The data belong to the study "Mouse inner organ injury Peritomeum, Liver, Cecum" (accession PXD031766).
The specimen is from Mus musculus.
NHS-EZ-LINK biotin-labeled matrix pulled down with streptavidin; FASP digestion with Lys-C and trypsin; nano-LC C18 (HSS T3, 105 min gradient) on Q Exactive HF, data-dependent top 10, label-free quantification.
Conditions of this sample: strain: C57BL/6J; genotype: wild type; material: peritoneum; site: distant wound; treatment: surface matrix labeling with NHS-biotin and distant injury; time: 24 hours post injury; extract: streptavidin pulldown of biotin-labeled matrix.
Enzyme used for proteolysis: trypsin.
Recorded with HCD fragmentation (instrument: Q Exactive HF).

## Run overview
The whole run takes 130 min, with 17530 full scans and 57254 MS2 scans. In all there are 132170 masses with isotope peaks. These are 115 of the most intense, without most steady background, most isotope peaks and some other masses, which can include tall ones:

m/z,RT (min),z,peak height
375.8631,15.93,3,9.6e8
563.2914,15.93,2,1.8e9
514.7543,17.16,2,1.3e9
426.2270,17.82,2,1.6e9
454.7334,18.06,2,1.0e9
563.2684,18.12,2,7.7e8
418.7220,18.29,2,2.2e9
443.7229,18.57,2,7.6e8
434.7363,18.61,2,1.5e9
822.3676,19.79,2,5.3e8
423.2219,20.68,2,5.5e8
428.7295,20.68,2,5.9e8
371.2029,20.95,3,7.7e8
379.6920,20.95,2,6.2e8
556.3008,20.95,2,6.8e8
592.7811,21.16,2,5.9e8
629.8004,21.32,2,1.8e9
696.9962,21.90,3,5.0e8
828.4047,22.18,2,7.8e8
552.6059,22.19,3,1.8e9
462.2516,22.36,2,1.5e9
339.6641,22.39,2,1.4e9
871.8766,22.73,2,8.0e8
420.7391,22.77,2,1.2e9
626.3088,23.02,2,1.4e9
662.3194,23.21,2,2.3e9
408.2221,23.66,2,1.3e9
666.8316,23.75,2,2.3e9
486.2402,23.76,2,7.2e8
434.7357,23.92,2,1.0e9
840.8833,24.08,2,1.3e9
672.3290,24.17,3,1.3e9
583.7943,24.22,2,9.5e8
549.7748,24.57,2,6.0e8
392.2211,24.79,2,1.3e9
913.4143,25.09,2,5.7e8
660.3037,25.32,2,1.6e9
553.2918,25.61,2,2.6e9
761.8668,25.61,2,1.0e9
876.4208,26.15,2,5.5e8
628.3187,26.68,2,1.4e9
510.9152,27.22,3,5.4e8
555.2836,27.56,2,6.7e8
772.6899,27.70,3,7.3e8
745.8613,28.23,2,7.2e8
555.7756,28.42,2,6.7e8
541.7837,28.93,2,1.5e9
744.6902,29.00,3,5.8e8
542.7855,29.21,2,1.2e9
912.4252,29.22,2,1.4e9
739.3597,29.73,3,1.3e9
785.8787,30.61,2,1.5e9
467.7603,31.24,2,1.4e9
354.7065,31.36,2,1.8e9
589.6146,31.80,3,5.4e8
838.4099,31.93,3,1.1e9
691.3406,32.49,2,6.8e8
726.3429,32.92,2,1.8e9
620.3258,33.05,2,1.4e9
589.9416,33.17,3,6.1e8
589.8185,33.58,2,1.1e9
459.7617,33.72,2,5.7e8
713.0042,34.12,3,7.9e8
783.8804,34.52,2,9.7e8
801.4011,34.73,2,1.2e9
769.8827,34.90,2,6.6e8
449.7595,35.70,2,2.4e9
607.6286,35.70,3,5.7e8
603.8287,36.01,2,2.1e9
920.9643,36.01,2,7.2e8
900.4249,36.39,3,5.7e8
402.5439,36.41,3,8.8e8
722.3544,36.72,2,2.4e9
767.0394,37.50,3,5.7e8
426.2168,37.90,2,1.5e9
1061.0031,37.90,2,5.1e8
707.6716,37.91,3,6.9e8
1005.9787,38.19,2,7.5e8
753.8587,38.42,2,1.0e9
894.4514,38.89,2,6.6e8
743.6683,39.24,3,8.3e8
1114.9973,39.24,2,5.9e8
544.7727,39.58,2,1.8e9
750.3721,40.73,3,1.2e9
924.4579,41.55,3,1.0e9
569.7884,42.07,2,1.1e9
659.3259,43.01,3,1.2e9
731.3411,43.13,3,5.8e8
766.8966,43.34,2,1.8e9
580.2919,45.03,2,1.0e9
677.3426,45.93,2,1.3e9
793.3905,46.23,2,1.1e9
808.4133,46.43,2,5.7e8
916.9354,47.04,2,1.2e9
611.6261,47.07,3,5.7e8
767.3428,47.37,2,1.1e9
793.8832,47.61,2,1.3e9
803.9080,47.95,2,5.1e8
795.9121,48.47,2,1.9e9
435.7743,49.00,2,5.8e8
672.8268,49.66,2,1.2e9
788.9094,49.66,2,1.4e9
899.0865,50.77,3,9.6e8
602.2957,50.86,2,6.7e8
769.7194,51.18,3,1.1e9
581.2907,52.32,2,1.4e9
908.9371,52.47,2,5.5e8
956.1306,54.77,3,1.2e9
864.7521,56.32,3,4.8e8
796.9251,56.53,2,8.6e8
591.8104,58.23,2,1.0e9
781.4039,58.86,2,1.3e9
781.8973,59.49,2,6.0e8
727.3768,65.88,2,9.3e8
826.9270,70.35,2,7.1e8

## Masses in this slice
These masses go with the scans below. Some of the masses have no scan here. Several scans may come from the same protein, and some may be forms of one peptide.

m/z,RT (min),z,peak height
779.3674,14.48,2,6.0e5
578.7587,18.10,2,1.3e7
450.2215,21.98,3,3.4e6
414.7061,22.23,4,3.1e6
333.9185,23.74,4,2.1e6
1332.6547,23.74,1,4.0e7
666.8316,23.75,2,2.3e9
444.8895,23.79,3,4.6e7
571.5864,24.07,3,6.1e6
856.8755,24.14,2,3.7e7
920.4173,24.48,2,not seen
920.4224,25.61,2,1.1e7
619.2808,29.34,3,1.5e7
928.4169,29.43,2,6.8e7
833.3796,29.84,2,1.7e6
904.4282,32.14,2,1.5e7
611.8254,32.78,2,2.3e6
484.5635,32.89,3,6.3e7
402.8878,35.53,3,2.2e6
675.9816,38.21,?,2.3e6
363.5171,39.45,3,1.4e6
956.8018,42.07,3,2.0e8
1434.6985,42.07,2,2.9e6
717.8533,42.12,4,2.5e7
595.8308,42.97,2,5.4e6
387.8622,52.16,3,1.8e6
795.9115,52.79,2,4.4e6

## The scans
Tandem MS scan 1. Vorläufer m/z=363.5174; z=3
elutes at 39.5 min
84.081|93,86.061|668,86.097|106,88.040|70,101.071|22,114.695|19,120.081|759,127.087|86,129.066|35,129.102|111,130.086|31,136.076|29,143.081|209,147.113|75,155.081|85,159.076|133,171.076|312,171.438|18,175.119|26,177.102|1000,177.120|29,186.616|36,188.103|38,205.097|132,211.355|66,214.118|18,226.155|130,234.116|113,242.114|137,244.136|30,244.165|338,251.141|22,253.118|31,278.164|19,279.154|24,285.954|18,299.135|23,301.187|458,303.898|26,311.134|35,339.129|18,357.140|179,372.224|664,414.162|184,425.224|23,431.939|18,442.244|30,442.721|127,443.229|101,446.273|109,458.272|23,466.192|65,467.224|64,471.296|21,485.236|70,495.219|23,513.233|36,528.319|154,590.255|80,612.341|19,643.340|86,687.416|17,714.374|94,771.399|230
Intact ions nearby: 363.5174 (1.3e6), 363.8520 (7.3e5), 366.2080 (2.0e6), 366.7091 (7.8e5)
Ions assigned:
147.113,y1+ +K
244.165,y2+ +P
301.187,y3+ +G
372.224,y4+ +A
186.616,y4++
471.296,y5+ +V
528.319,y6+ +G
643.340,y7+ +D
714.374,y8+ +A
771.399,y9+ +G
205.097,b2+ +GF
129.102,y1-H2O+
130.086,y1-NH3+
226.155,y2-H2O+
177.102,a2+
101.071,internal GA-CO
127.087,internal GP-CO
129.066,internal GA
143.081,internal P(ox)G-CO
155.081,internal GP
171.076,internal P(ox)G
242.114,internal P(ox)GA
357.140,internal P(ox)GAD
414.162,internal P(ox)GADG
513.233,internal P(ox)GADGV
84.081,imm K-NH3
88.040,imm D
120.081,imm F
Hits:
* GFP(ox)GADGVAGPK (90%)
From: Collagen alpha-1(I) chain (Col1a1, P11087)

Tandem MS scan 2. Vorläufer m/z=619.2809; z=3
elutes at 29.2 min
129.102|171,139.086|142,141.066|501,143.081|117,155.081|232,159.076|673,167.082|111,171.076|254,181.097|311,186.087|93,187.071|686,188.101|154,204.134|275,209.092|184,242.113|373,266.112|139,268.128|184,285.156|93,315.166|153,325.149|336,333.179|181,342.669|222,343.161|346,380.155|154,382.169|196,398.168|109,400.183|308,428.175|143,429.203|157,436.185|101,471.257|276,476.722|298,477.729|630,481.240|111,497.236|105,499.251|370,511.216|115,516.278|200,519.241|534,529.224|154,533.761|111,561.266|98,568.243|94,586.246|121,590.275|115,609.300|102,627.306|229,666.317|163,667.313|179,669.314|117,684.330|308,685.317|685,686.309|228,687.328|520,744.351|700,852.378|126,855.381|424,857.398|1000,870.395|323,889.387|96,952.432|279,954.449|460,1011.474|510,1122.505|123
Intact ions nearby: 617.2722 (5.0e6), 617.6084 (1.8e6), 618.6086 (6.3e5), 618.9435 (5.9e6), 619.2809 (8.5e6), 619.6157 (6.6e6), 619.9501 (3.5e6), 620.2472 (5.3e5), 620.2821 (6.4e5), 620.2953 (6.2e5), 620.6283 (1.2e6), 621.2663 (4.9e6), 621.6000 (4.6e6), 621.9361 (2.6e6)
Ions assigned: nothing assigned
Hits: not identified

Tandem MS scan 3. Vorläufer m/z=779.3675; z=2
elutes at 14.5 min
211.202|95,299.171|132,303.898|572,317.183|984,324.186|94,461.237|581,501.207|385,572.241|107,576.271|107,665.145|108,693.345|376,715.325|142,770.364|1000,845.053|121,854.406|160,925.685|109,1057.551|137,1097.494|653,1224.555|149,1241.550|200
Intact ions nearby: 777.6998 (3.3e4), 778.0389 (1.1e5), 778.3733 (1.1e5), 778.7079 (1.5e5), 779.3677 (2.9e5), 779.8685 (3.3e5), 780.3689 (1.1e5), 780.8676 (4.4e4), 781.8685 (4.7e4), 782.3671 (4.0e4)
Ions assigned:
317.183,y3+ +P(ox)GK
461.237,y5+ +GS
576.271,y6+ +D
693.345,y15++
501.207,b5+
572.241,b6+ +A
854.406,b9+ +GPK
1097.494,b12+ +GAD
1241.550,b14+ +GS
299.171,y3-H2O+
770.364,precursor-H2O++
Hits:
* GDRGDAGPKGADGSP(ox)GK (40%)
From: Collagen alpha-1(I) chain (Col1a1, P11087), if the peptide is right

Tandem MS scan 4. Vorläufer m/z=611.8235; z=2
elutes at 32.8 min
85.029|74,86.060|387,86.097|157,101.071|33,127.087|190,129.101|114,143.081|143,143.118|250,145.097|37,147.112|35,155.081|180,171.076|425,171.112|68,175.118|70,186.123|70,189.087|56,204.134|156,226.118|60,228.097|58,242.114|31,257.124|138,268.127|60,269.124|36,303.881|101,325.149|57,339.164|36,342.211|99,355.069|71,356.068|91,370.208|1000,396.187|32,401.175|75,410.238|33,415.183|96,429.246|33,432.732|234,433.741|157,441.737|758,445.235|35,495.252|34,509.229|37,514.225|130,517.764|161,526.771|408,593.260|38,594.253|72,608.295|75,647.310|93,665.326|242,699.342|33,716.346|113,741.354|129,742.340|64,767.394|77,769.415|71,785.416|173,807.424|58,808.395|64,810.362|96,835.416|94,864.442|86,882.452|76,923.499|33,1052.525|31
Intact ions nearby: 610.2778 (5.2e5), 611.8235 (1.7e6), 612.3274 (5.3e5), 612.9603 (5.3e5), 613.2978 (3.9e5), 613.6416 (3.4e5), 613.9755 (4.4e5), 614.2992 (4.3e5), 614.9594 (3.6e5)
Ions assigned:
147.112,y1+ +K
204.134,y2+ +G
445.235,y5+ +GP(ox)A
785.416,y9+
882.452,y10+ +P
441.737,y10++
1052.525,y12+ +P(ox)G
526.771,y12++
171.112,b2+ +GL
608.295,b7+
835.416,b10+ +AVG
129.101,y1-H2O+
186.123,y2-H2O+
370.208,y4-H2O+
143.118,a2+
242.114,internal P(ox)GA
268.127,internal P(ox)GP
325.149,internal GPP(ox)G
339.164,internal PP(ox)GA
495.252,internal PP(ox)GAVG
509.229,internal P(ox)GPP(ox)GA
86.097,imm L/I
Hits:
* GLP(ox)GPP(ox)GAVGP(ox)AGK (50%)
* GLP(ox)GP(ox)P(ox)GAVGPAGK (10%)
Same sequence; the site is what is uncertain.
From: Collagen alpha-1(I) chain (Col1a1, P11087), if the peptide is right

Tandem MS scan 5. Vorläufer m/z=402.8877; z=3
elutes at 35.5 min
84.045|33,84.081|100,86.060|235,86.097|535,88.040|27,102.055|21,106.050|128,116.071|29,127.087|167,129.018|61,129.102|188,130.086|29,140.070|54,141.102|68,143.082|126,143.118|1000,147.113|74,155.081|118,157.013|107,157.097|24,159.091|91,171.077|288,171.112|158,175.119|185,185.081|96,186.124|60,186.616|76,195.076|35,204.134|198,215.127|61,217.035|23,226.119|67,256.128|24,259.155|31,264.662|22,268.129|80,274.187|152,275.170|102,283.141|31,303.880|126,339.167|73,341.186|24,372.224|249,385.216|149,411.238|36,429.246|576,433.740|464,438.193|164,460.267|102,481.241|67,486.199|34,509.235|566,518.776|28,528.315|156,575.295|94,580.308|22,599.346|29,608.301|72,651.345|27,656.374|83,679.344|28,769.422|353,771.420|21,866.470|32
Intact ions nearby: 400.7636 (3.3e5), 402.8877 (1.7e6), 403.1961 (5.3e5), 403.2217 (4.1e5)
Ions assigned:
147.113,y1+ +K
204.134,y2+ +G
275.170,y3+ +A
372.224,y4+ +P
186.616,y4++
429.246,y5+ +G
215.127,y5++
528.315,y6+ +V
264.662,y6++
599.346,y7+ +A
656.374,y8+ +G
769.422,y9+ +P(ox)
385.216,y9++
866.470,y10+ +P
433.740,y10++
518.776,y12++ +P(ox)G
171.112,b2+ +GL
341.186,b4+ +P(ox)G
608.301,b7+ +PP(ox)G
679.344,b8+ +A
129.102,y1-H2O+
130.086,y1-NH3+
186.124,y2-H2O+
143.118,a2+
580.308,a7+
651.345,a8+
127.087,internal GP-CO
143.082,internal P(ox)G-CO
155.081,internal GP
157.097,internal VG
171.077,internal P(ox)G
226.119,internal GPA
268.129,internal P(ox)GP
283.141,internal GPAG
339.167,internal PP(ox)GA
509.235,internal P(ox)GPP(ox)GA
84.081,imm K-NH3
86.097,imm L/I
Hits:
* GLP(ox)GPP(ox)GAVGPAGK (75%)
From: Collagen alpha-1(I) chain (Col1a1, P11087), if the peptide is right

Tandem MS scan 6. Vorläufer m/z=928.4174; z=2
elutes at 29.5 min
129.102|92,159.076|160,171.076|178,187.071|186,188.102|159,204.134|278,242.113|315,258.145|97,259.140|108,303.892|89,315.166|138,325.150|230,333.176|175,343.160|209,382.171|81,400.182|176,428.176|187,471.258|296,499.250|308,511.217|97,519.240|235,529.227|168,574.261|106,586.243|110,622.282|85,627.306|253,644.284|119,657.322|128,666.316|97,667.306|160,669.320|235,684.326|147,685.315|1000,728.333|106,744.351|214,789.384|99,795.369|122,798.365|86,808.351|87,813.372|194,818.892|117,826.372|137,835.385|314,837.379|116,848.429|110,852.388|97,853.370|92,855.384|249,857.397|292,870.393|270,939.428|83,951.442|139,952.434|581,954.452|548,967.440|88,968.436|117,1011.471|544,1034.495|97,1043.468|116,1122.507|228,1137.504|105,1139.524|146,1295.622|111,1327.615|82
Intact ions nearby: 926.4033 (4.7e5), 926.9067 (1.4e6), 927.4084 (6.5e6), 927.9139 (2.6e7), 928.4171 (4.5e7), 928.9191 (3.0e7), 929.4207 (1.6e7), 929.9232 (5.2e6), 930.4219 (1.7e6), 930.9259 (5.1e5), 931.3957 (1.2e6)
Ions assigned:
204.134,y2+ +GK
333.176,y3+ +E
519.240,y5+ +GE
1043.468,y11+
1327.615,y14+ +GVQ
835.385,y18++
187.071,b2+ +GE
428.176,b5+ +P(ox)GA
529.227,b6+ +T
586.243,b7+ +G
685.315,b8+ +V
813.372,b9+ +Q
870.393,b10+ +G
129.102,y1-H2O+
315.166,y3-H2O+
855.384,y9-H2O+
968.436,y10-H2O+
826.372,y18-H2O++
511.217,b6-H2O+
667.306,b8-H2O+
795.369,b9-H2O+
852.388,b10-H2O+
853.370,b10-NH3+
159.076,a2+
400.182,a5+
657.322,a8+
242.113,internal P(ox)GA
258.145,internal TGV
343.160,internal P(ox)GAT
499.250,internal P(ox)GATGV
Hits:
* GEP(ox)GATGVQGP(ox)P(ox)GP(ox)AGEEGK (70%)
From: Collagen alpha-1(I) chain (Col1a1, P11087), if the peptide is right

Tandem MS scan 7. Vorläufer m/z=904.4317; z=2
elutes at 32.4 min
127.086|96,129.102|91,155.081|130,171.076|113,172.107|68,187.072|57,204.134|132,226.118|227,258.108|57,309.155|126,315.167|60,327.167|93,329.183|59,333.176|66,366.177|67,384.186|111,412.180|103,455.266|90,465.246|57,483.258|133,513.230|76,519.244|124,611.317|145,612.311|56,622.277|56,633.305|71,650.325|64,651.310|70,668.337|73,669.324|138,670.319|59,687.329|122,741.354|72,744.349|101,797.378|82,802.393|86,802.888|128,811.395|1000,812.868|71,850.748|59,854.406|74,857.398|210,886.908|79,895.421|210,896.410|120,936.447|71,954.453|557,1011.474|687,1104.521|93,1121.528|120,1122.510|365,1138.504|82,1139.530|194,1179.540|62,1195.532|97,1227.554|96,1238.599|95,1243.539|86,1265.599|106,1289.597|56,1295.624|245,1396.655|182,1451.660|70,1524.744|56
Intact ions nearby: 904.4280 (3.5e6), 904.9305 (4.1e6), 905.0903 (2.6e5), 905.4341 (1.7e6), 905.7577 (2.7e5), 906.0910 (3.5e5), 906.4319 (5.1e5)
Ions assigned:
204.134,y2+ +GK
333.176,y3+ +E
519.244,y5+ +GE
687.329,y7+ +PA
744.349,y8+ +G
857.398,y9+ +P(ox)
954.453,y10+ +P
1011.474,y11+ +G
1139.530,y12+ +Q
1238.599,y13+ +V
1295.624,y14+ +G
1396.655,y15+ +T
1524.744,y17+ +GA
811.395,y18++ +P
187.072,b2+ +GE
412.180,b5+ +PGA
513.230,b6+ +T
669.324,b8+ +GV
797.378,b9+ +Q
854.406,b10+ +G
1121.528,b13+ +PP(ox)G
1289.597,b15+ +PA
129.102,y1-H2O+
315.167,y3-H2O+
936.447,y10-H2O+
1122.510,y12-NH3+
802.393,y18-H2O++
802.888,y18-NH3++
651.310,b8-H2O+
384.186,a5+
895.421,precursor-H2O++
127.086,internal PG-CO
155.081,internal PG
171.076,internal P(ox)G
226.118,internal PGA
258.108,internal AGE
327.167,internal PGAT
329.183,internal ATGV
483.258,internal PGATGV
Hits:
* GEPGATGVQGPP(ox)GPAGEEGK (90%)
From: Collagen alpha-1(I) chain (Col1a1, P11087)

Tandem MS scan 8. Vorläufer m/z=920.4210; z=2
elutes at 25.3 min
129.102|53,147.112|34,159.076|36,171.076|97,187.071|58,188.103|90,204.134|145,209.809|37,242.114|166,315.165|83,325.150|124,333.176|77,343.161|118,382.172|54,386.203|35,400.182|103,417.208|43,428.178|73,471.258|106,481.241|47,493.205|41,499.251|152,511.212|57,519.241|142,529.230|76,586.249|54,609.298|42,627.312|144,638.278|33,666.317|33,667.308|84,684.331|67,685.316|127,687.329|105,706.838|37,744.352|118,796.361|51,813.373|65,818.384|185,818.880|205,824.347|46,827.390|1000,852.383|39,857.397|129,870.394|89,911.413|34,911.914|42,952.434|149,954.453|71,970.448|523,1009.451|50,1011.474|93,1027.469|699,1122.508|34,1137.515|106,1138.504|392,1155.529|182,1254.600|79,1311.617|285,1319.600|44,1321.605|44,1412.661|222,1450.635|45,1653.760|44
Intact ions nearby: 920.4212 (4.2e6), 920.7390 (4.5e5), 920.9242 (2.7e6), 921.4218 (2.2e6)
Relative to scan 7, the neutral mass is about 31.98 Da heavier. The peaks in common include scan 7's b2+, y2+, y3+, y5+, y7+, y8+ and y9+. Moved by the same mass, divided by the ion's charge: scan 7's b15+ to 1321.605, y18++ to 827.390.
Ions assigned:
147.112,y1+ +K
204.134,y2+ +G
333.176,y3+ +E
519.241,y5+ +GE
687.329,y7+ +PA
744.352,y8+ +G
857.397,y9+ +P(ox)
970.448,y10+ +P(ox)
1027.469,y11+ +G
1155.529,y12+ +Q
1254.600,y13+ +V
1311.617,y14+ +G
1412.661,y15+ +T
706.838,y15++
1653.760,y18+ +P(ox)GA
827.390,y18++
187.071,b2+ +GE
428.178,b5+ +P(ox)GA
529.230,b6+ +T
586.249,b7+ +G
685.316,b8+ +V
813.373,b9+ +Q
870.394,b10+ +G
1321.605,b15+
129.102,y1-H2O+
315.165,y3-H2O+
952.434,y10-H2O+
1009.451,y11-H2O+
1137.515,y12-H2O+
1138.504,y12-NH3+
818.384,y18-H2O++
818.880,y18-NH3++
511.212,b6-H2O+
667.308,b8-H2O+
852.383,b10-H2O+
159.076,a2+
400.182,a5+
911.413,precursor-H2O++
911.914,precursor-NH3++
171.076,internal P(ox)G
242.114,internal P(ox)GA
343.161,internal P(ox)GAT
386.203,internal TGVQ
499.251,internal P(ox)GATGV
Hits:
* GEP(ox)GATGVQGP(ox)P(ox)GPAGEEGK (70%)
From: Collagen alpha-1(I) chain (Col1a1, P11087), if the peptide is right

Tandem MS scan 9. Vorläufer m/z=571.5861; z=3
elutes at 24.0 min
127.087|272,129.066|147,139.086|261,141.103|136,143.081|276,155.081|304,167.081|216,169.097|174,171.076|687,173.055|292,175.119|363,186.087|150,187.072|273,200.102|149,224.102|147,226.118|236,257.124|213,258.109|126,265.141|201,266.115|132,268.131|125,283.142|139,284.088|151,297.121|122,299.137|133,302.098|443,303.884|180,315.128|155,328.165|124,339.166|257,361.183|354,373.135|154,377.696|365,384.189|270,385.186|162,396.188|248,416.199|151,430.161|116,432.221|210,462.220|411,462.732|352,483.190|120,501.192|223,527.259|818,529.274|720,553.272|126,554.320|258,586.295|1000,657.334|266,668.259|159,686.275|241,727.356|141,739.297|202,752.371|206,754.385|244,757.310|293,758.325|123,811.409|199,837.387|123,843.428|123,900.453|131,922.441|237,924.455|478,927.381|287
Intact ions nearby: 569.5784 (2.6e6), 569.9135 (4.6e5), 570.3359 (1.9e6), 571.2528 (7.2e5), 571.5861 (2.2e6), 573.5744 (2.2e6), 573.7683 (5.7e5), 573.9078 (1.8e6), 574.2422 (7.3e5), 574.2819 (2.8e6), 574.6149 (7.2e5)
Ions assigned: nothing assigned
Hits: none found

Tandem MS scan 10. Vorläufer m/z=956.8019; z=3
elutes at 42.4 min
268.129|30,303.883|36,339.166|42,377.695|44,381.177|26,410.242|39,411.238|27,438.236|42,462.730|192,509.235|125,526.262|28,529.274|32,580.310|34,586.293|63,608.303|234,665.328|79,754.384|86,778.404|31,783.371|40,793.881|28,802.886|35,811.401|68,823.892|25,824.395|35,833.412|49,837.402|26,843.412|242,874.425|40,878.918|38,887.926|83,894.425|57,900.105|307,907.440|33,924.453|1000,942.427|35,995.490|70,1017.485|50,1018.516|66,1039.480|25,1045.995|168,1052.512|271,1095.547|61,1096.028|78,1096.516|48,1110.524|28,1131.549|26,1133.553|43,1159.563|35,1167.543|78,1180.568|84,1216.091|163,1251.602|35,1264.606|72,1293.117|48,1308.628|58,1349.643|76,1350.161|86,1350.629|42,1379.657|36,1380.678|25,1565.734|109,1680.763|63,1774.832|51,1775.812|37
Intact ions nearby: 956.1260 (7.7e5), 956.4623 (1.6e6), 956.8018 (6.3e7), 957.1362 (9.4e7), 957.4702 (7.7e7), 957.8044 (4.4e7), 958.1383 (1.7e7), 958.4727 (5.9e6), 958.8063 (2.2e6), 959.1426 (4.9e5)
Ions assigned:
529.274,y5+
586.293,y6+ +G
754.384,y8+ +PA
377.695,y8++
811.401,y9+ +G
924.453,y10+ +P(ox)
462.730,y10++
995.490,y11+ +A
1052.512,y12+ +G
1180.568,y13+ +Q
1251.602,y14+ +A
1308.628,y15+ +G
1379.657,y16+ +A
1565.734,y18+ +GE
783.371,y18++
1680.763,y19+ +D
1017.485,y23++
1045.995,y24++ +G
1159.563,y27++ +GAV
1216.091,y28++ +P(ox)
1264.606,y29++ +P
1293.117,y30++ +G
1349.643,y31++ +P(ox)
438.236,b5+
608.303,b7+ +P(ox)G
778.404,b9+ +AV
1133.553,b27-NH3++
410.242,a5+
580.310,a7+
268.129,internal P(ox)GP
339.166,internal PP(ox)GA
381.177,internal P(ox)GPP(ox)
509.235,internal P(ox)GPP(ox)GA
526.262,internal PAGKDG
Hits:
* GLP(ox)GPP(ox)GAVGPAGKDGEAGAQGAP(ox)GPAGPAGER (75%)
From: Collagen alpha-1(I) chain (Col1a1, P11087), if the peptide is right

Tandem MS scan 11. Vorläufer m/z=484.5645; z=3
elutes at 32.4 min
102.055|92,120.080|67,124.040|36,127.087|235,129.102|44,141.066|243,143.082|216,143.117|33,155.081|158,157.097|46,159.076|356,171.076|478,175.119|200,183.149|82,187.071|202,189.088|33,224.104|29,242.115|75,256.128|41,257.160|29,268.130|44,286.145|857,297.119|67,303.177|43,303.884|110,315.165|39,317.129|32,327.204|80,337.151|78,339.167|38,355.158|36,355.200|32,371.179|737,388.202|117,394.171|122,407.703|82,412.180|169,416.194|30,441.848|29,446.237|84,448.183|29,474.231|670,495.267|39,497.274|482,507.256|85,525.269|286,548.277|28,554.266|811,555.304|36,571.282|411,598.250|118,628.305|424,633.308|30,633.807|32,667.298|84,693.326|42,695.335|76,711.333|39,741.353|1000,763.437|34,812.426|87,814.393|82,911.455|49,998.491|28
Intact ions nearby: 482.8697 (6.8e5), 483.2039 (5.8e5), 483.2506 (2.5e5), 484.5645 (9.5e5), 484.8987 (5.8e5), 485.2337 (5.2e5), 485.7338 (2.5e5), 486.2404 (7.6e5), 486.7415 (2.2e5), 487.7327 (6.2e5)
Ions assigned:
175.119,y1+ +R
474.231,y4+ +P(ox)GE
571.282,y5+ +P
286.145,y5++
628.305,y6+ +G
741.353,y7+ +P(ox)
371.179,y7++
911.455,y9+ +GL
998.491,y10+ +S
548.277,y11++ +P
633.308,y13++ +P(ox)G
187.071,b2+ +GE
598.250,b7+
711.333,b8+ +L
693.326,b8-H2O+
159.076,a2+
127.087,internal GP-CO
143.082,internal P(ox)G-CO
155.081,internal GP
171.076,internal P(ox)G
224.104,internal GPS-H2O
242.115,internal GPS
268.130,internal P(ox)GP
355.200,internal PSGL
412.180,internal P(ox)GPSG
525.269,internal P(ox)GPSGL
102.055,imm E
633.807,y13++ M+1
Hits:
* GEP(ox)GPSGLP(ox)GPP(ox)GER (70%)
From: Collagen alpha-1(I) chain (Col1a1, P11087), if the peptide is right

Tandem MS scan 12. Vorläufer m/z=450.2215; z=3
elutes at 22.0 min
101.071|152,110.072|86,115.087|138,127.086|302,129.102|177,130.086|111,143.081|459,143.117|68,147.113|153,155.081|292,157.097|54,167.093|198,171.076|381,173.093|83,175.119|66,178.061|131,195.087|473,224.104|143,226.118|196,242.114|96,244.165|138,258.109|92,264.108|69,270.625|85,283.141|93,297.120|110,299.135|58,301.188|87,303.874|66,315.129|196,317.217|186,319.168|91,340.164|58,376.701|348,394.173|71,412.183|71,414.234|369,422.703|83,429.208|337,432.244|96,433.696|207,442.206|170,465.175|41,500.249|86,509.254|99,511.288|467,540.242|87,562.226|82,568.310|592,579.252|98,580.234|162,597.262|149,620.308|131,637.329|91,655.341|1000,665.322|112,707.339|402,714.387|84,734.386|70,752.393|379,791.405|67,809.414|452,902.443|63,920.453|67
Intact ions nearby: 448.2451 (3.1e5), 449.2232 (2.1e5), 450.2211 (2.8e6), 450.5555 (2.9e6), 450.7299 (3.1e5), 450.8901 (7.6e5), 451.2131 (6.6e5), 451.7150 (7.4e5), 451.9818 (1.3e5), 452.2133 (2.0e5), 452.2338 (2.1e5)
Ions assigned:
147.113,y1+ +K
244.165,y2+ +P
301.188,y3+ +G
414.234,y4+ +P(ox)
511.288,y5+ +P
568.310,y6+ +G
655.341,y7+ +S
752.393,y8+ +P
376.701,y8++
809.414,y9+ +G
171.076,b2+ +GP(ox)
258.109,b3+ +S
315.129,b4+ +G
412.183,b5+ +P
540.242,b6+ +Q
597.262,b7+ +G
129.102,y1-H2O+
130.086,y1-NH3+
637.329,y7-H2O+
319.168,y7-H2O++
734.386,y8-H2O+
791.405,y9-H2O+
920.453,y10-NH3+
509.254,y11-NH3++
297.120,b4-H2O+
394.173,b5-H2O+
579.252,b7-H2O+
580.234,b7-NH3+
143.081,a2+
127.086,internal GP-CO
155.081,internal GP
224.104,internal SGP-H2O
226.118,internal PQ
242.114,internal SGP
283.141,internal GPQ
299.135,internal GPSG
340.164,internal GPQG
101.071,imm Q
Hits:
* GP(ox)SGPQGPSGPP(ox)GPK (50%)
* GPSGP(ox)QGPSGPP(ox)GPK (15%)
Same sequence; the site is what is uncertain.
From: Collagen alpha-1(I) chain (Col1a1, P11087), if the peptide is right

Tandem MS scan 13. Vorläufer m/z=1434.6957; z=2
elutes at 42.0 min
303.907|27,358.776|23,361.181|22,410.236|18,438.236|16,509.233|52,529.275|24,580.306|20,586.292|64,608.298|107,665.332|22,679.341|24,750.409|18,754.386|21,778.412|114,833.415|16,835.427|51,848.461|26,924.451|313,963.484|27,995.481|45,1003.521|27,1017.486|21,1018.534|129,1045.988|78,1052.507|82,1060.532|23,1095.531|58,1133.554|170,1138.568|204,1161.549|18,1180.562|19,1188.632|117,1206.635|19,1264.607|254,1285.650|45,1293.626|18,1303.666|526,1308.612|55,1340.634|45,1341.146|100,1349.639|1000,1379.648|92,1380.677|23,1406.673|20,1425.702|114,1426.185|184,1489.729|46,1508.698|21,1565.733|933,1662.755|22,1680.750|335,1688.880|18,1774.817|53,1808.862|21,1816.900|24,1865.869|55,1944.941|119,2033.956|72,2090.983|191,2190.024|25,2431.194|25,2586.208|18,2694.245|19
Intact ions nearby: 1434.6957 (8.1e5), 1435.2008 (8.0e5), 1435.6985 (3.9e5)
Ions assigned:
361.181,y3+ +GER
529.275,y5+ +PA
586.292,y6+ +G
754.386,y8+ +PA
924.451,y10+ +P(ox)G
995.481,y11+ +A
1052.507,y12+ +G
1180.562,y13+ +Q
1308.612,y15+ +GA
1379.648,y16+ +A
1508.698,y17+ +E
1565.733,y18+ +G
1680.750,y19+ +D
1808.862,y20+ +K
1865.869,y21+ +G
2033.956,y23+ +PA
1017.486,y23++
2090.983,y24+ +G
1045.988,y24++
2190.024,y25+ +V
1095.531,y25++
2431.194,y28+ +P(ox)GA
1264.607,y29++ +P
1349.639,y31++ +P(ox)G
438.236,b5+
608.298,b7+ +P(ox)G
679.341,b8+ +A
778.412,b9+ +V
835.427,b10+ +G
1003.521,b12+ +PA
1060.532,b13+ +G
1188.632,b14+ +K
1303.666,b15+ +D
1489.729,b17+ +GE
1816.900,b21+
1944.941,b23+ +GA
2694.245,b32+
1662.755,y19-H2O+
1340.634,y31-H2O++
1341.146,y31-NH3++
1285.650,b15-H2O+
1133.554,b27-NH3++
1161.549,b28-H2O++
410.236,a5+
580.306,a7+
750.409,a9+
1425.702,precursor-H2O++
1426.185,precursor-NH3++
509.233,internal P(ox)GPP(ox)GA
Hits:
* GLP(ox)GPP(ox)GAVGPAGKDGEAGAQGAP(ox)GPAGPAGER (70%)
From: Collagen alpha-1(I) chain (Col1a1, P11087), if the peptide is right

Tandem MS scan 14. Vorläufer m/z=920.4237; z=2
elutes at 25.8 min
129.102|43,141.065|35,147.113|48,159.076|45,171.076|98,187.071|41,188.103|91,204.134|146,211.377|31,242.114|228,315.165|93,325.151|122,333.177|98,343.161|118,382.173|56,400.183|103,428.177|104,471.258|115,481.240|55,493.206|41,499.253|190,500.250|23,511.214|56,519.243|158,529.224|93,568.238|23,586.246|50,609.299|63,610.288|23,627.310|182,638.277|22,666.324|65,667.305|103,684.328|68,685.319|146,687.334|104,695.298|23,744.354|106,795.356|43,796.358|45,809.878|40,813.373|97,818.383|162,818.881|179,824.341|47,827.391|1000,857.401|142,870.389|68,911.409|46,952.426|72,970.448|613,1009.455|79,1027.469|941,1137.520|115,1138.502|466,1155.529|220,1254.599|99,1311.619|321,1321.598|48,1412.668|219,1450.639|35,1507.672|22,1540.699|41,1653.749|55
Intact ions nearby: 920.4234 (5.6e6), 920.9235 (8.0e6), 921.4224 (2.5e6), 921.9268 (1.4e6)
Ions assigned: nothing assigned
Hits: not identified

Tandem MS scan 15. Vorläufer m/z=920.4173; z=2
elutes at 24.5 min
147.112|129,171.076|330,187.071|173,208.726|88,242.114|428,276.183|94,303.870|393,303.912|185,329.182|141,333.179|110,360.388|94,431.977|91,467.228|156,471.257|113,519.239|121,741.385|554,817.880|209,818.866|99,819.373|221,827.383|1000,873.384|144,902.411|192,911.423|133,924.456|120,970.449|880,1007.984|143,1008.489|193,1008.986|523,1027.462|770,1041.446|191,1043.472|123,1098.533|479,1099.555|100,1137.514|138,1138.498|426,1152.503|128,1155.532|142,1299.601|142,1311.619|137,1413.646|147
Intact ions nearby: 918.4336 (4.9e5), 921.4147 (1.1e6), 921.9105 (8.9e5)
Ions assigned:
147.112,y1+ +K
333.179,y3+ +EG
519.239,y5+ +GE
873.384,y9+
970.449,y10+ +P
1027.462,y11+ +G
1155.532,y12+ +Q
1311.619,y14+ +GV
827.383,y18++
187.071,b2+ +GE
1137.514,b13+
1138.498,y12-NH3+
818.866,y18-NH3++
911.423,precursor-H2O++
171.076,internal P(ox)G
242.114,internal P(ox)GA
329.182,internal ATGV
Hits:
* GEP(ox)GATGVQGPP(ox)GP(ox)AGEEGK (25%)
* GEP(ox)GATGVQGP(ox)P(ox)GPAGEEGK (10%)
Same sequence; the site is what is uncertain.
From: Collagen alpha-1(I) chain (Col1a1, P11087), if the peptide is right

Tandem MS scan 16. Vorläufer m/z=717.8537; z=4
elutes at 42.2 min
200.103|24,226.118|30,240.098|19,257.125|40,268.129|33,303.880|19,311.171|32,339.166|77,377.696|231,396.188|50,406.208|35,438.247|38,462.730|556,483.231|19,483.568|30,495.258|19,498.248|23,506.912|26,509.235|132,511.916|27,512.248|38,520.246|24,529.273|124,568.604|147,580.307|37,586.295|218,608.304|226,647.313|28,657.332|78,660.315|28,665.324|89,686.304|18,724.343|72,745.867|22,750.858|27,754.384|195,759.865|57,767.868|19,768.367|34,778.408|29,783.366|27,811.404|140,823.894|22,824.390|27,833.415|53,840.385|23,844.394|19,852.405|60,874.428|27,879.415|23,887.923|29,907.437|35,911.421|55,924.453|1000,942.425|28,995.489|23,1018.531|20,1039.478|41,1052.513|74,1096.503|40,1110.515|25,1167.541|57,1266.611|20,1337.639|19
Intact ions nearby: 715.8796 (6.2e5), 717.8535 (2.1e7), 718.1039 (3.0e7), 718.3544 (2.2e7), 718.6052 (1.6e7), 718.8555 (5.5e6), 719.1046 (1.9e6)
Ions assigned:
529.273,y5+
586.295,y6+ +G
657.332,y7+ +A
754.384,y8+ +P
377.696,y8++
811.404,y9+ +G
406.208,y9++
924.453,y10+ +P(ox)
462.730,y10++
995.489,y11+ +A
498.248,y11++
1052.513,y12+ +G
783.366,y18++
608.304,b7+
778.408,b9+ +AV
512.248,y5-NH3+
580.307,a7+
200.103,internal AQ
226.118,internal GPA
257.125,internal GAQ
268.129,internal P(ox)GP
339.166,internal PP(ox)GA
396.188,internal P(ox)GPAG
495.258,internal PP(ox)GAVG
509.235,internal P(ox)GPP(ox)GA
Hits:
* GLP(ox)GPP(ox)GAVGPAGKDGEAGAQGAP(ox)GPAGPAGER (35%)
From: Collagen alpha-1(I) chain (Col1a1, P11087), if the peptide is right

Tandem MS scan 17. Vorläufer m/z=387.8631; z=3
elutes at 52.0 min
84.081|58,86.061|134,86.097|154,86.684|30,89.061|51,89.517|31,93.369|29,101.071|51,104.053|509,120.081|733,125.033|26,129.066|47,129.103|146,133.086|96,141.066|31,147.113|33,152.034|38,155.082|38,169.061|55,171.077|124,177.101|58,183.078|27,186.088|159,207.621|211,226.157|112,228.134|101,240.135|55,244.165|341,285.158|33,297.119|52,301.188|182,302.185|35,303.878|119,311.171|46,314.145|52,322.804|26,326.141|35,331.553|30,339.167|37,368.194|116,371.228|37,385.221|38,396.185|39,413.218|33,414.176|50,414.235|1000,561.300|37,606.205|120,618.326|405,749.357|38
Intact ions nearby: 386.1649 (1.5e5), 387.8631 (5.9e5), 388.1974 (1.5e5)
Ions assigned:
147.113,y1+ +K
244.165,y2+ +P
301.188,y3+ +G
414.235,y4+ +P(ox)
207.621,y4++
561.300,y5+ +F
618.326,y6+ +G
749.357,y7+ +M
186.088,b2+ +GQ
314.145,b4+ +AG
413.218,b5+ +V
129.103,y1-H2O+
226.157,y2-H2O+
169.061,b2-NH3+
297.119,b4-NH3+
396.185,b5-NH3+
385.221,a5+
129.066,internal AG
155.082,internal GP
171.077,internal P(ox)G
228.134,internal AGV
84.081,imm K-NH3
101.071,imm Q
104.053,imm M
120.081,imm F
Hits:
* GQAGVMGFP(ox)GPK (90%)
From: Collagen alpha-1(I) chain (Col1a1, P11087)

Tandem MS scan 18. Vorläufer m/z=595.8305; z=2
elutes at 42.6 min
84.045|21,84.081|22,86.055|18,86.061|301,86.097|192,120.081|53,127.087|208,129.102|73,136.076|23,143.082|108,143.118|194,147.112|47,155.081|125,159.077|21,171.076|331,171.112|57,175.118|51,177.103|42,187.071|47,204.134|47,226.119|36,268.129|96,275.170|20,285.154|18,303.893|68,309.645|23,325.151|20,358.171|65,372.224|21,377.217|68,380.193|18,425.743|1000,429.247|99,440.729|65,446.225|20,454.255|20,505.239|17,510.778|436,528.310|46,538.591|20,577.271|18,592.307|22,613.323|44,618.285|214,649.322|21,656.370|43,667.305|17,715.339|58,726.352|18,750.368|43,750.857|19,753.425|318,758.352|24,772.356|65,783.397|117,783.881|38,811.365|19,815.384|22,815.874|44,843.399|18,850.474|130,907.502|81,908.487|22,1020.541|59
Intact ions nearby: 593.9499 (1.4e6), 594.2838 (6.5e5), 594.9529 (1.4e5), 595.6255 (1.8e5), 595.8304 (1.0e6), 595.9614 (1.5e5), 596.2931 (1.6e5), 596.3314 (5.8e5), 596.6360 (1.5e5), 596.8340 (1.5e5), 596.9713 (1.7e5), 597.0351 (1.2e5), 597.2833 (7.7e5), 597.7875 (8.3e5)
Ions assigned:
147.112,y1+ +K
204.134,y2+ +G
275.170,y3+ +A
372.224,y4+ +P
429.247,y5+ +G
528.310,y6+ +V
656.370,y8+ +GA
753.425,y9+ +P
377.217,y9++
850.474,y10+ +P
425.743,y10++
907.502,y11+ +G
454.255,y11++
1020.541,y12+ +P(ox)
510.778,y12++
171.112,b2+ +GL
592.307,b7+
129.102,y1-H2O+
143.118,a2+
127.087,internal GP-CO
143.082,internal P(ox)G-CO
155.081,internal GP
171.076,internal P(ox)G
226.119,internal PGA
268.129,internal P(ox)GP
285.154,internal GAVG
84.081,imm K-NH3
86.097,imm L/I
Hits:
* GLP(ox)GPPGAVGPAGK (90%)
From: Collagen alpha-1(I) chain (Col1a1, P11087)

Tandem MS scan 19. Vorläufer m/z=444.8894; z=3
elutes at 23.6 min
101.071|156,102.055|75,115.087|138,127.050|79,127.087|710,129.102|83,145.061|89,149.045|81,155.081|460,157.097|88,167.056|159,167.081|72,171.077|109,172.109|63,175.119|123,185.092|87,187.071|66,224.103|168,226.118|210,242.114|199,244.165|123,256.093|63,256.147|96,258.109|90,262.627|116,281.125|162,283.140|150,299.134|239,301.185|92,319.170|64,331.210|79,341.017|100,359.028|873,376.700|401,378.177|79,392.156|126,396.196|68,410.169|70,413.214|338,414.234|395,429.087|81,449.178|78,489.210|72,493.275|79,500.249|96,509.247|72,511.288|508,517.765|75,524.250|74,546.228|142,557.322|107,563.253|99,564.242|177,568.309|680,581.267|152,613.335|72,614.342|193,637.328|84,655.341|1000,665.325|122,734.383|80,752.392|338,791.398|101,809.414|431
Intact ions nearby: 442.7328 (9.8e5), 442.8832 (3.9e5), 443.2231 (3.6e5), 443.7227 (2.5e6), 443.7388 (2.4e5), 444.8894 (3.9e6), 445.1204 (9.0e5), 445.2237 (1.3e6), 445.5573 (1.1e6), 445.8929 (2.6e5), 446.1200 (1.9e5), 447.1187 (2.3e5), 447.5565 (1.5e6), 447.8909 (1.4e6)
Ions assigned:
244.165,y2+ +PK
301.185,y3+ +G
414.234,y4+ +P(ox)
511.288,y5+ +P
256.147,y5++
568.309,y6+ +G
655.341,y7+ +S
752.392,y8+ +P
376.700,y8++
809.414,y9+ +G
517.765,y11++ +PQ
155.081,b2+ +GP
242.114,b3+ +S
299.134,b4+ +G
524.250,b6+ +PQ
581.267,b7+ +G
129.102,y1-H2O+
637.328,y7-H2O+
319.170,y7-H2O++
734.383,y8-H2O+
791.398,y9-H2O+
224.103,b3-H2O+
281.125,b4-H2O+
378.177,b5-H2O+
563.253,b7-H2O+
564.242,b7-NH3+
127.087,a2+
127.050,internal SG-H2O
145.061,internal SG
157.097,internal PS-CO
167.081,internal PS-H2O
171.077,internal P(ox)G
185.092,internal PS
226.118,internal PQ
283.140,internal GPQ
101.071,imm Q
Hits:
* GPSGPQGPSGPP(ox)GPK (90%)
From: Collagen alpha-1(I) chain (Col1a1, P11087)

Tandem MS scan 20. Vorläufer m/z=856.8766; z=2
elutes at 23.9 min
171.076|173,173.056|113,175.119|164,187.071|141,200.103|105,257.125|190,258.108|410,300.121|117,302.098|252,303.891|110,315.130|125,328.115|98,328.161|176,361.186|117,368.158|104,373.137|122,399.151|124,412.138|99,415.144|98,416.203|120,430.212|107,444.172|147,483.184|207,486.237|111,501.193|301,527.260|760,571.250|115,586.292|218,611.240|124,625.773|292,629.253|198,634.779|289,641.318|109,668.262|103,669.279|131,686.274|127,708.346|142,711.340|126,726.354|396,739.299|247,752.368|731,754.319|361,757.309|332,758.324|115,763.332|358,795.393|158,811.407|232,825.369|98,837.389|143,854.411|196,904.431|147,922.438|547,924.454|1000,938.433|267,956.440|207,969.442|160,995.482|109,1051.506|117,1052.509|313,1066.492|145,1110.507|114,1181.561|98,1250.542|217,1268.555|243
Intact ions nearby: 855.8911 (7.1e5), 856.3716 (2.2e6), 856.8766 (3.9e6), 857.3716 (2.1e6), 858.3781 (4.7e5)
Ions assigned:
175.119,y1+ +R
361.186,y3+ +GE
956.440,y10+
173.056,b2+ +DG
302.098,b3+ +E
373.137,b4+ +A
501.193,b6+ +GA
629.253,b7+ +Q
686.274,b8+ +G
757.309,b9+ +A
527.260,y5-H2O+
938.433,y10-H2O+
1066.492,y12-H2O+
483.184,b6-H2O+
611.240,b7-H2O+
668.262,b8-H2O+
739.299,b9-H2O+
200.103,internal AGA
257.125,internal GAQ
258.108,internal GEA
315.130,internal GEAG
328.161,internal AGAQ
Hits:
* DGEAGAQGAP(ox)GP(ox)AGP(ox)AGER (70%)
From: Collagen alpha-1(I) chain (Col1a1, P11087), if the peptide is right

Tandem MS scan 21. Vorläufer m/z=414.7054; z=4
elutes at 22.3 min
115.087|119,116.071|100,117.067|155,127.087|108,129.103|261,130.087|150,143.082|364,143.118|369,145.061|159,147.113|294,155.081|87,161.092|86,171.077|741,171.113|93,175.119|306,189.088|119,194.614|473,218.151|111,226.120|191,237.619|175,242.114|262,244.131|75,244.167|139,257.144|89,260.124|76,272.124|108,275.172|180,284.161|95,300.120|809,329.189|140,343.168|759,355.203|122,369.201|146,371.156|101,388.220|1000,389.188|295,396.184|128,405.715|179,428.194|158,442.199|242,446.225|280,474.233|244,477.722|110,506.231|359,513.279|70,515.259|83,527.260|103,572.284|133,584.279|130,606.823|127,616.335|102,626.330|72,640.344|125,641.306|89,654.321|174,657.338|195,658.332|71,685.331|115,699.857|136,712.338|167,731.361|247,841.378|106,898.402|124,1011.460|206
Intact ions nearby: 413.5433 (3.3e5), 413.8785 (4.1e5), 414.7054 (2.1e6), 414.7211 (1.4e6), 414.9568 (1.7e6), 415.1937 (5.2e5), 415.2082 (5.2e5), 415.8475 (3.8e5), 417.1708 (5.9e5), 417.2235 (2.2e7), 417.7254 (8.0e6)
Ions assigned:
147.113,y1+ +K
218.151,y2+ +A
275.172,y3+ +G
388.220,y4+ +P(ox)
194.614,y4++
606.823,y13++
699.857,y15++ +GE
145.061,b2+ +GS
841.378,b9+
898.402,b10+ +G
129.103,y1-H2O+
130.087,y1-NH3+
117.067,a2+
242.114,internal P(ox)GA
284.161,internal GLP(ox)
300.120,internal P(ox)GE
371.156,internal P(ox)GEA
584.279,internal P(ox)GEAGR
Hits:
* GSP(ox)GEAGRP(ox)GEAGLP(ox)GAK (70%)
From: Collagen alpha-1(I) chain (Col1a1, P11087), if the peptide is right

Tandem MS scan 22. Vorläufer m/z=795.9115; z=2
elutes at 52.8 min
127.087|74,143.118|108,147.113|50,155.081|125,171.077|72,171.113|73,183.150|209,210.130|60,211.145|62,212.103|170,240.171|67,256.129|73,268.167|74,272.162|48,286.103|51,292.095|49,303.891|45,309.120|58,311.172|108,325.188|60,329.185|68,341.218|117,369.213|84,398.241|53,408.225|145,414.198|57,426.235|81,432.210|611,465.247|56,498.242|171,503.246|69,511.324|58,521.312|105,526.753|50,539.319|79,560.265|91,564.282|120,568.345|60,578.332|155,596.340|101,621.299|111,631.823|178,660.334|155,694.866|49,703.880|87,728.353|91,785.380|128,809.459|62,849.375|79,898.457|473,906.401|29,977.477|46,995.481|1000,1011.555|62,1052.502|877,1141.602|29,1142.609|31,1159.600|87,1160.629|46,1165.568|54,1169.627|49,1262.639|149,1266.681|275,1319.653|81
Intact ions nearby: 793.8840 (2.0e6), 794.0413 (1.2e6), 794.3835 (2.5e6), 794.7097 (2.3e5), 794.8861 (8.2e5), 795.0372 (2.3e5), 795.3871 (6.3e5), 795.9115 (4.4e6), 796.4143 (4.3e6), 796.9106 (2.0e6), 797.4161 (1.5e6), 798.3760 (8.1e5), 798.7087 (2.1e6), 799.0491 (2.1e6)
Ions assigned:
147.113,y1+ +K
432.210,y4+ +P(ox)GD
503.246,y5+ +A
560.265,y6+ +G
728.353,y8+ +PA
785.380,y9+ +G
995.481,y11+ +PP(ox)
498.242,y11++
1052.502,y12+ +G
526.753,y12++
1262.639,y14+ +PI
631.823,y14++
1319.653,y15+ +G
660.334,y15++
171.113,b2+ +GL
272.162,b3+ +T
329.185,b4+ +G
426.235,b5+ +P
539.319,b6+ +I
596.340,b7+ +G
1159.600,b14+
414.198,y4-H2O+
977.477,y11-H2O+
311.172,b4-H2O+
408.225,b5-H2O+
521.312,b6-H2O+
578.332,b7-H2O+
1141.602,b14-H2O+
143.118,a2+
398.241,a5+
511.324,a6+
568.345,a7+
127.087,internal GP-CO
155.081,internal GP
171.077,internal P(ox)G
183.150,internal PI-CO
211.145,internal PI
256.129,internal TGP
268.167,internal GPI
286.103,internal P(ox)GD
325.188,internal GPIG
369.213,internal LTGP
1142.609,b14-H2O+ M+1
Hits:
* GLTGPIGPP(ox)GPAGAP(ox)GDK (70%)
From: Collagen alpha-1(I) chain (Col1a1, P11087), if the peptide is right

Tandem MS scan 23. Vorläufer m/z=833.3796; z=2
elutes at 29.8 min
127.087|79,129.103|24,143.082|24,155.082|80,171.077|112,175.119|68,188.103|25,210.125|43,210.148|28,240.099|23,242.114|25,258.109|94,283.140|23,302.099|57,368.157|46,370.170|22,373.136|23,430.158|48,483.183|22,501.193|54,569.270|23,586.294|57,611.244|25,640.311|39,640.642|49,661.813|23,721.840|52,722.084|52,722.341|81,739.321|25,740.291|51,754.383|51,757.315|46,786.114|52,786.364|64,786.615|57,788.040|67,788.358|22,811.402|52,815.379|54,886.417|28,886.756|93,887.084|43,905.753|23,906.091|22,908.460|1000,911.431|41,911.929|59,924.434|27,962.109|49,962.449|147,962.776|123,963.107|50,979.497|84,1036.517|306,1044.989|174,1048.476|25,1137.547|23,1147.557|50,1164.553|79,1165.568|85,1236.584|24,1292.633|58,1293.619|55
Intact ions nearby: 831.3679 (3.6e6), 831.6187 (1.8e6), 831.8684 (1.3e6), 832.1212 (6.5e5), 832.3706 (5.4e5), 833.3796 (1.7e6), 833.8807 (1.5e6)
Ions assigned:
175.119,y1+ +R
586.294,y6+
754.383,y8+ +PA
811.402,y9+ +G
908.460,y10+ +P
979.497,y11+ +A
1036.517,y12+ +G
1165.568,y13+ +Q(deam)
1293.619,y15+ +GA
302.099,b3+ +DGE
373.136,b4+ +A
430.158,b5+ +G
501.193,b6+ +A
569.270,y6-NH3+
640.311,y7-NH3+
1147.557,y13-H2O+
483.183,b6-H2O+
740.291,b9-H2O+
127.087,internal PG-CO
155.082,internal PG
240.099,internal GEA-H2O
258.109,internal GEA
283.140,internal GAPG
Hits:
* DGEAGAQ(deam)GAPGPAGPAGER (85%)
* DGEAGAQGAPGPAGPAGER as its M+1 isotope (15%)
The extra dalton could be deamidation or an isotope peak.
From: Collagen alpha-1(I) chain (Col1a1, P11087)

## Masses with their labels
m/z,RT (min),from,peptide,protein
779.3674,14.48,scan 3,GDRGDAGPKGADGSP(ox)GK (only a guess),"Col1a1, if the peptide is right"
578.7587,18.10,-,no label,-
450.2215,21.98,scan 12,GP(ox)SGPQGPSGPP(ox)GPK (uncertain),"Col1a1, if the peptide is right"
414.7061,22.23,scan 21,GSP(ox)GEAGRP(ox)GEAGLP(ox)GAK (uncertain),"Col1a1, if the peptide is right"
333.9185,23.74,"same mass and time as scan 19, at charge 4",GPSGPQGPSGPP(ox)GPK,Col1a1
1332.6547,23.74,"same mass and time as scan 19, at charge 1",GPSGPQGPSGPP(ox)GPK,Col1a1
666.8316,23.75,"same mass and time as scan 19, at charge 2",GPSGPQGPSGPP(ox)GPK,Col1a1
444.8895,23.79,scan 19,GPSGPQGPSGPP(ox)GPK,Col1a1
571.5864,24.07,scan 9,no label,-
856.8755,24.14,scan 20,DGEAGAQGAP(ox)GP(ox)AGP(ox)AGER (uncertain),"Col1a1, if the peptide is right"
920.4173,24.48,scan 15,GEP(ox)GATGVQGPP(ox)GP(ox)AGEEGK (only a guess),"Col1a1, if the peptide is right"
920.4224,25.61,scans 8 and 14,GEP(ox)GATGVQGP(ox)P(ox)GPAGEEGK (uncertain),"Col1a1, if the peptide is right"
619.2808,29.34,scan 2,no label,-
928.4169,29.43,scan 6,GEP(ox)GATGVQGP(ox)P(ox)GP(ox)AGEEGK (uncertain),"Col1a1, if the peptide is right"
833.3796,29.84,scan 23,DGEAGAQ(deam)GAPGPAGPAGER,Col1a1
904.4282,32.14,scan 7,GEPGATGVQGPP(ox)GPAGEEGK,Col1a1
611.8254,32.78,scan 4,GLP(ox)GPP(ox)GAVGP(ox)AGK (uncertain),"Col1a1, if the peptide is right"
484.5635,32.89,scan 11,GEP(ox)GPSGLP(ox)GPP(ox)GER (uncertain),"Col1a1, if the peptide is right"
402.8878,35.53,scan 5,GLP(ox)GPP(ox)GAVGPAGK (uncertain),"Col1a1, if the peptide is right"
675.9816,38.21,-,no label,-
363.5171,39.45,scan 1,GFP(ox)GADGVAGPK,Col1a1
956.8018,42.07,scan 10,GLP(ox)GPP(ox)GAVGPAGKDGEAGAQGAP(ox)GPAGPAGER (uncertain),"Col1a1, if the peptide is right"
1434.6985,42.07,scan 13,GLP(ox)GPP(ox)GAVGPAGKDGEAGAQGAP(ox)GPAGPAGER (uncertain),"Col1a1, if the peptide is right"
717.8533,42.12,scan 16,GLP(ox)GPP(ox)GAVGPAGKDGEAGAQGAP(ox)GPAGPAGER (only a guess),"Col1a1, if the peptide is right"
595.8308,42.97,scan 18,GLP(ox)GPPGAVGPAGK,Col1a1
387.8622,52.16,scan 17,GQAGVMGFP(ox)GPK,Col1a1
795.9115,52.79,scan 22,GLTGPIGPP(ox)GPAGAP(ox)GDK (uncertain),"Col1a1, if the peptide is right"

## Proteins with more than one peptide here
- Scans 1, 7, 17, 18, 19 and 23: 6 peptides of Collagen alpha-1(I) chain (Col1a1, P11087). These scans cover residues 405-419, 438-457, 483-494, 564-575 and 588-620 of its 1453 residues. Scans 3, 4, 5, 6, 8, 10, 11, 12, 13, 15, 16, 20, 21 and 22 may belong here too.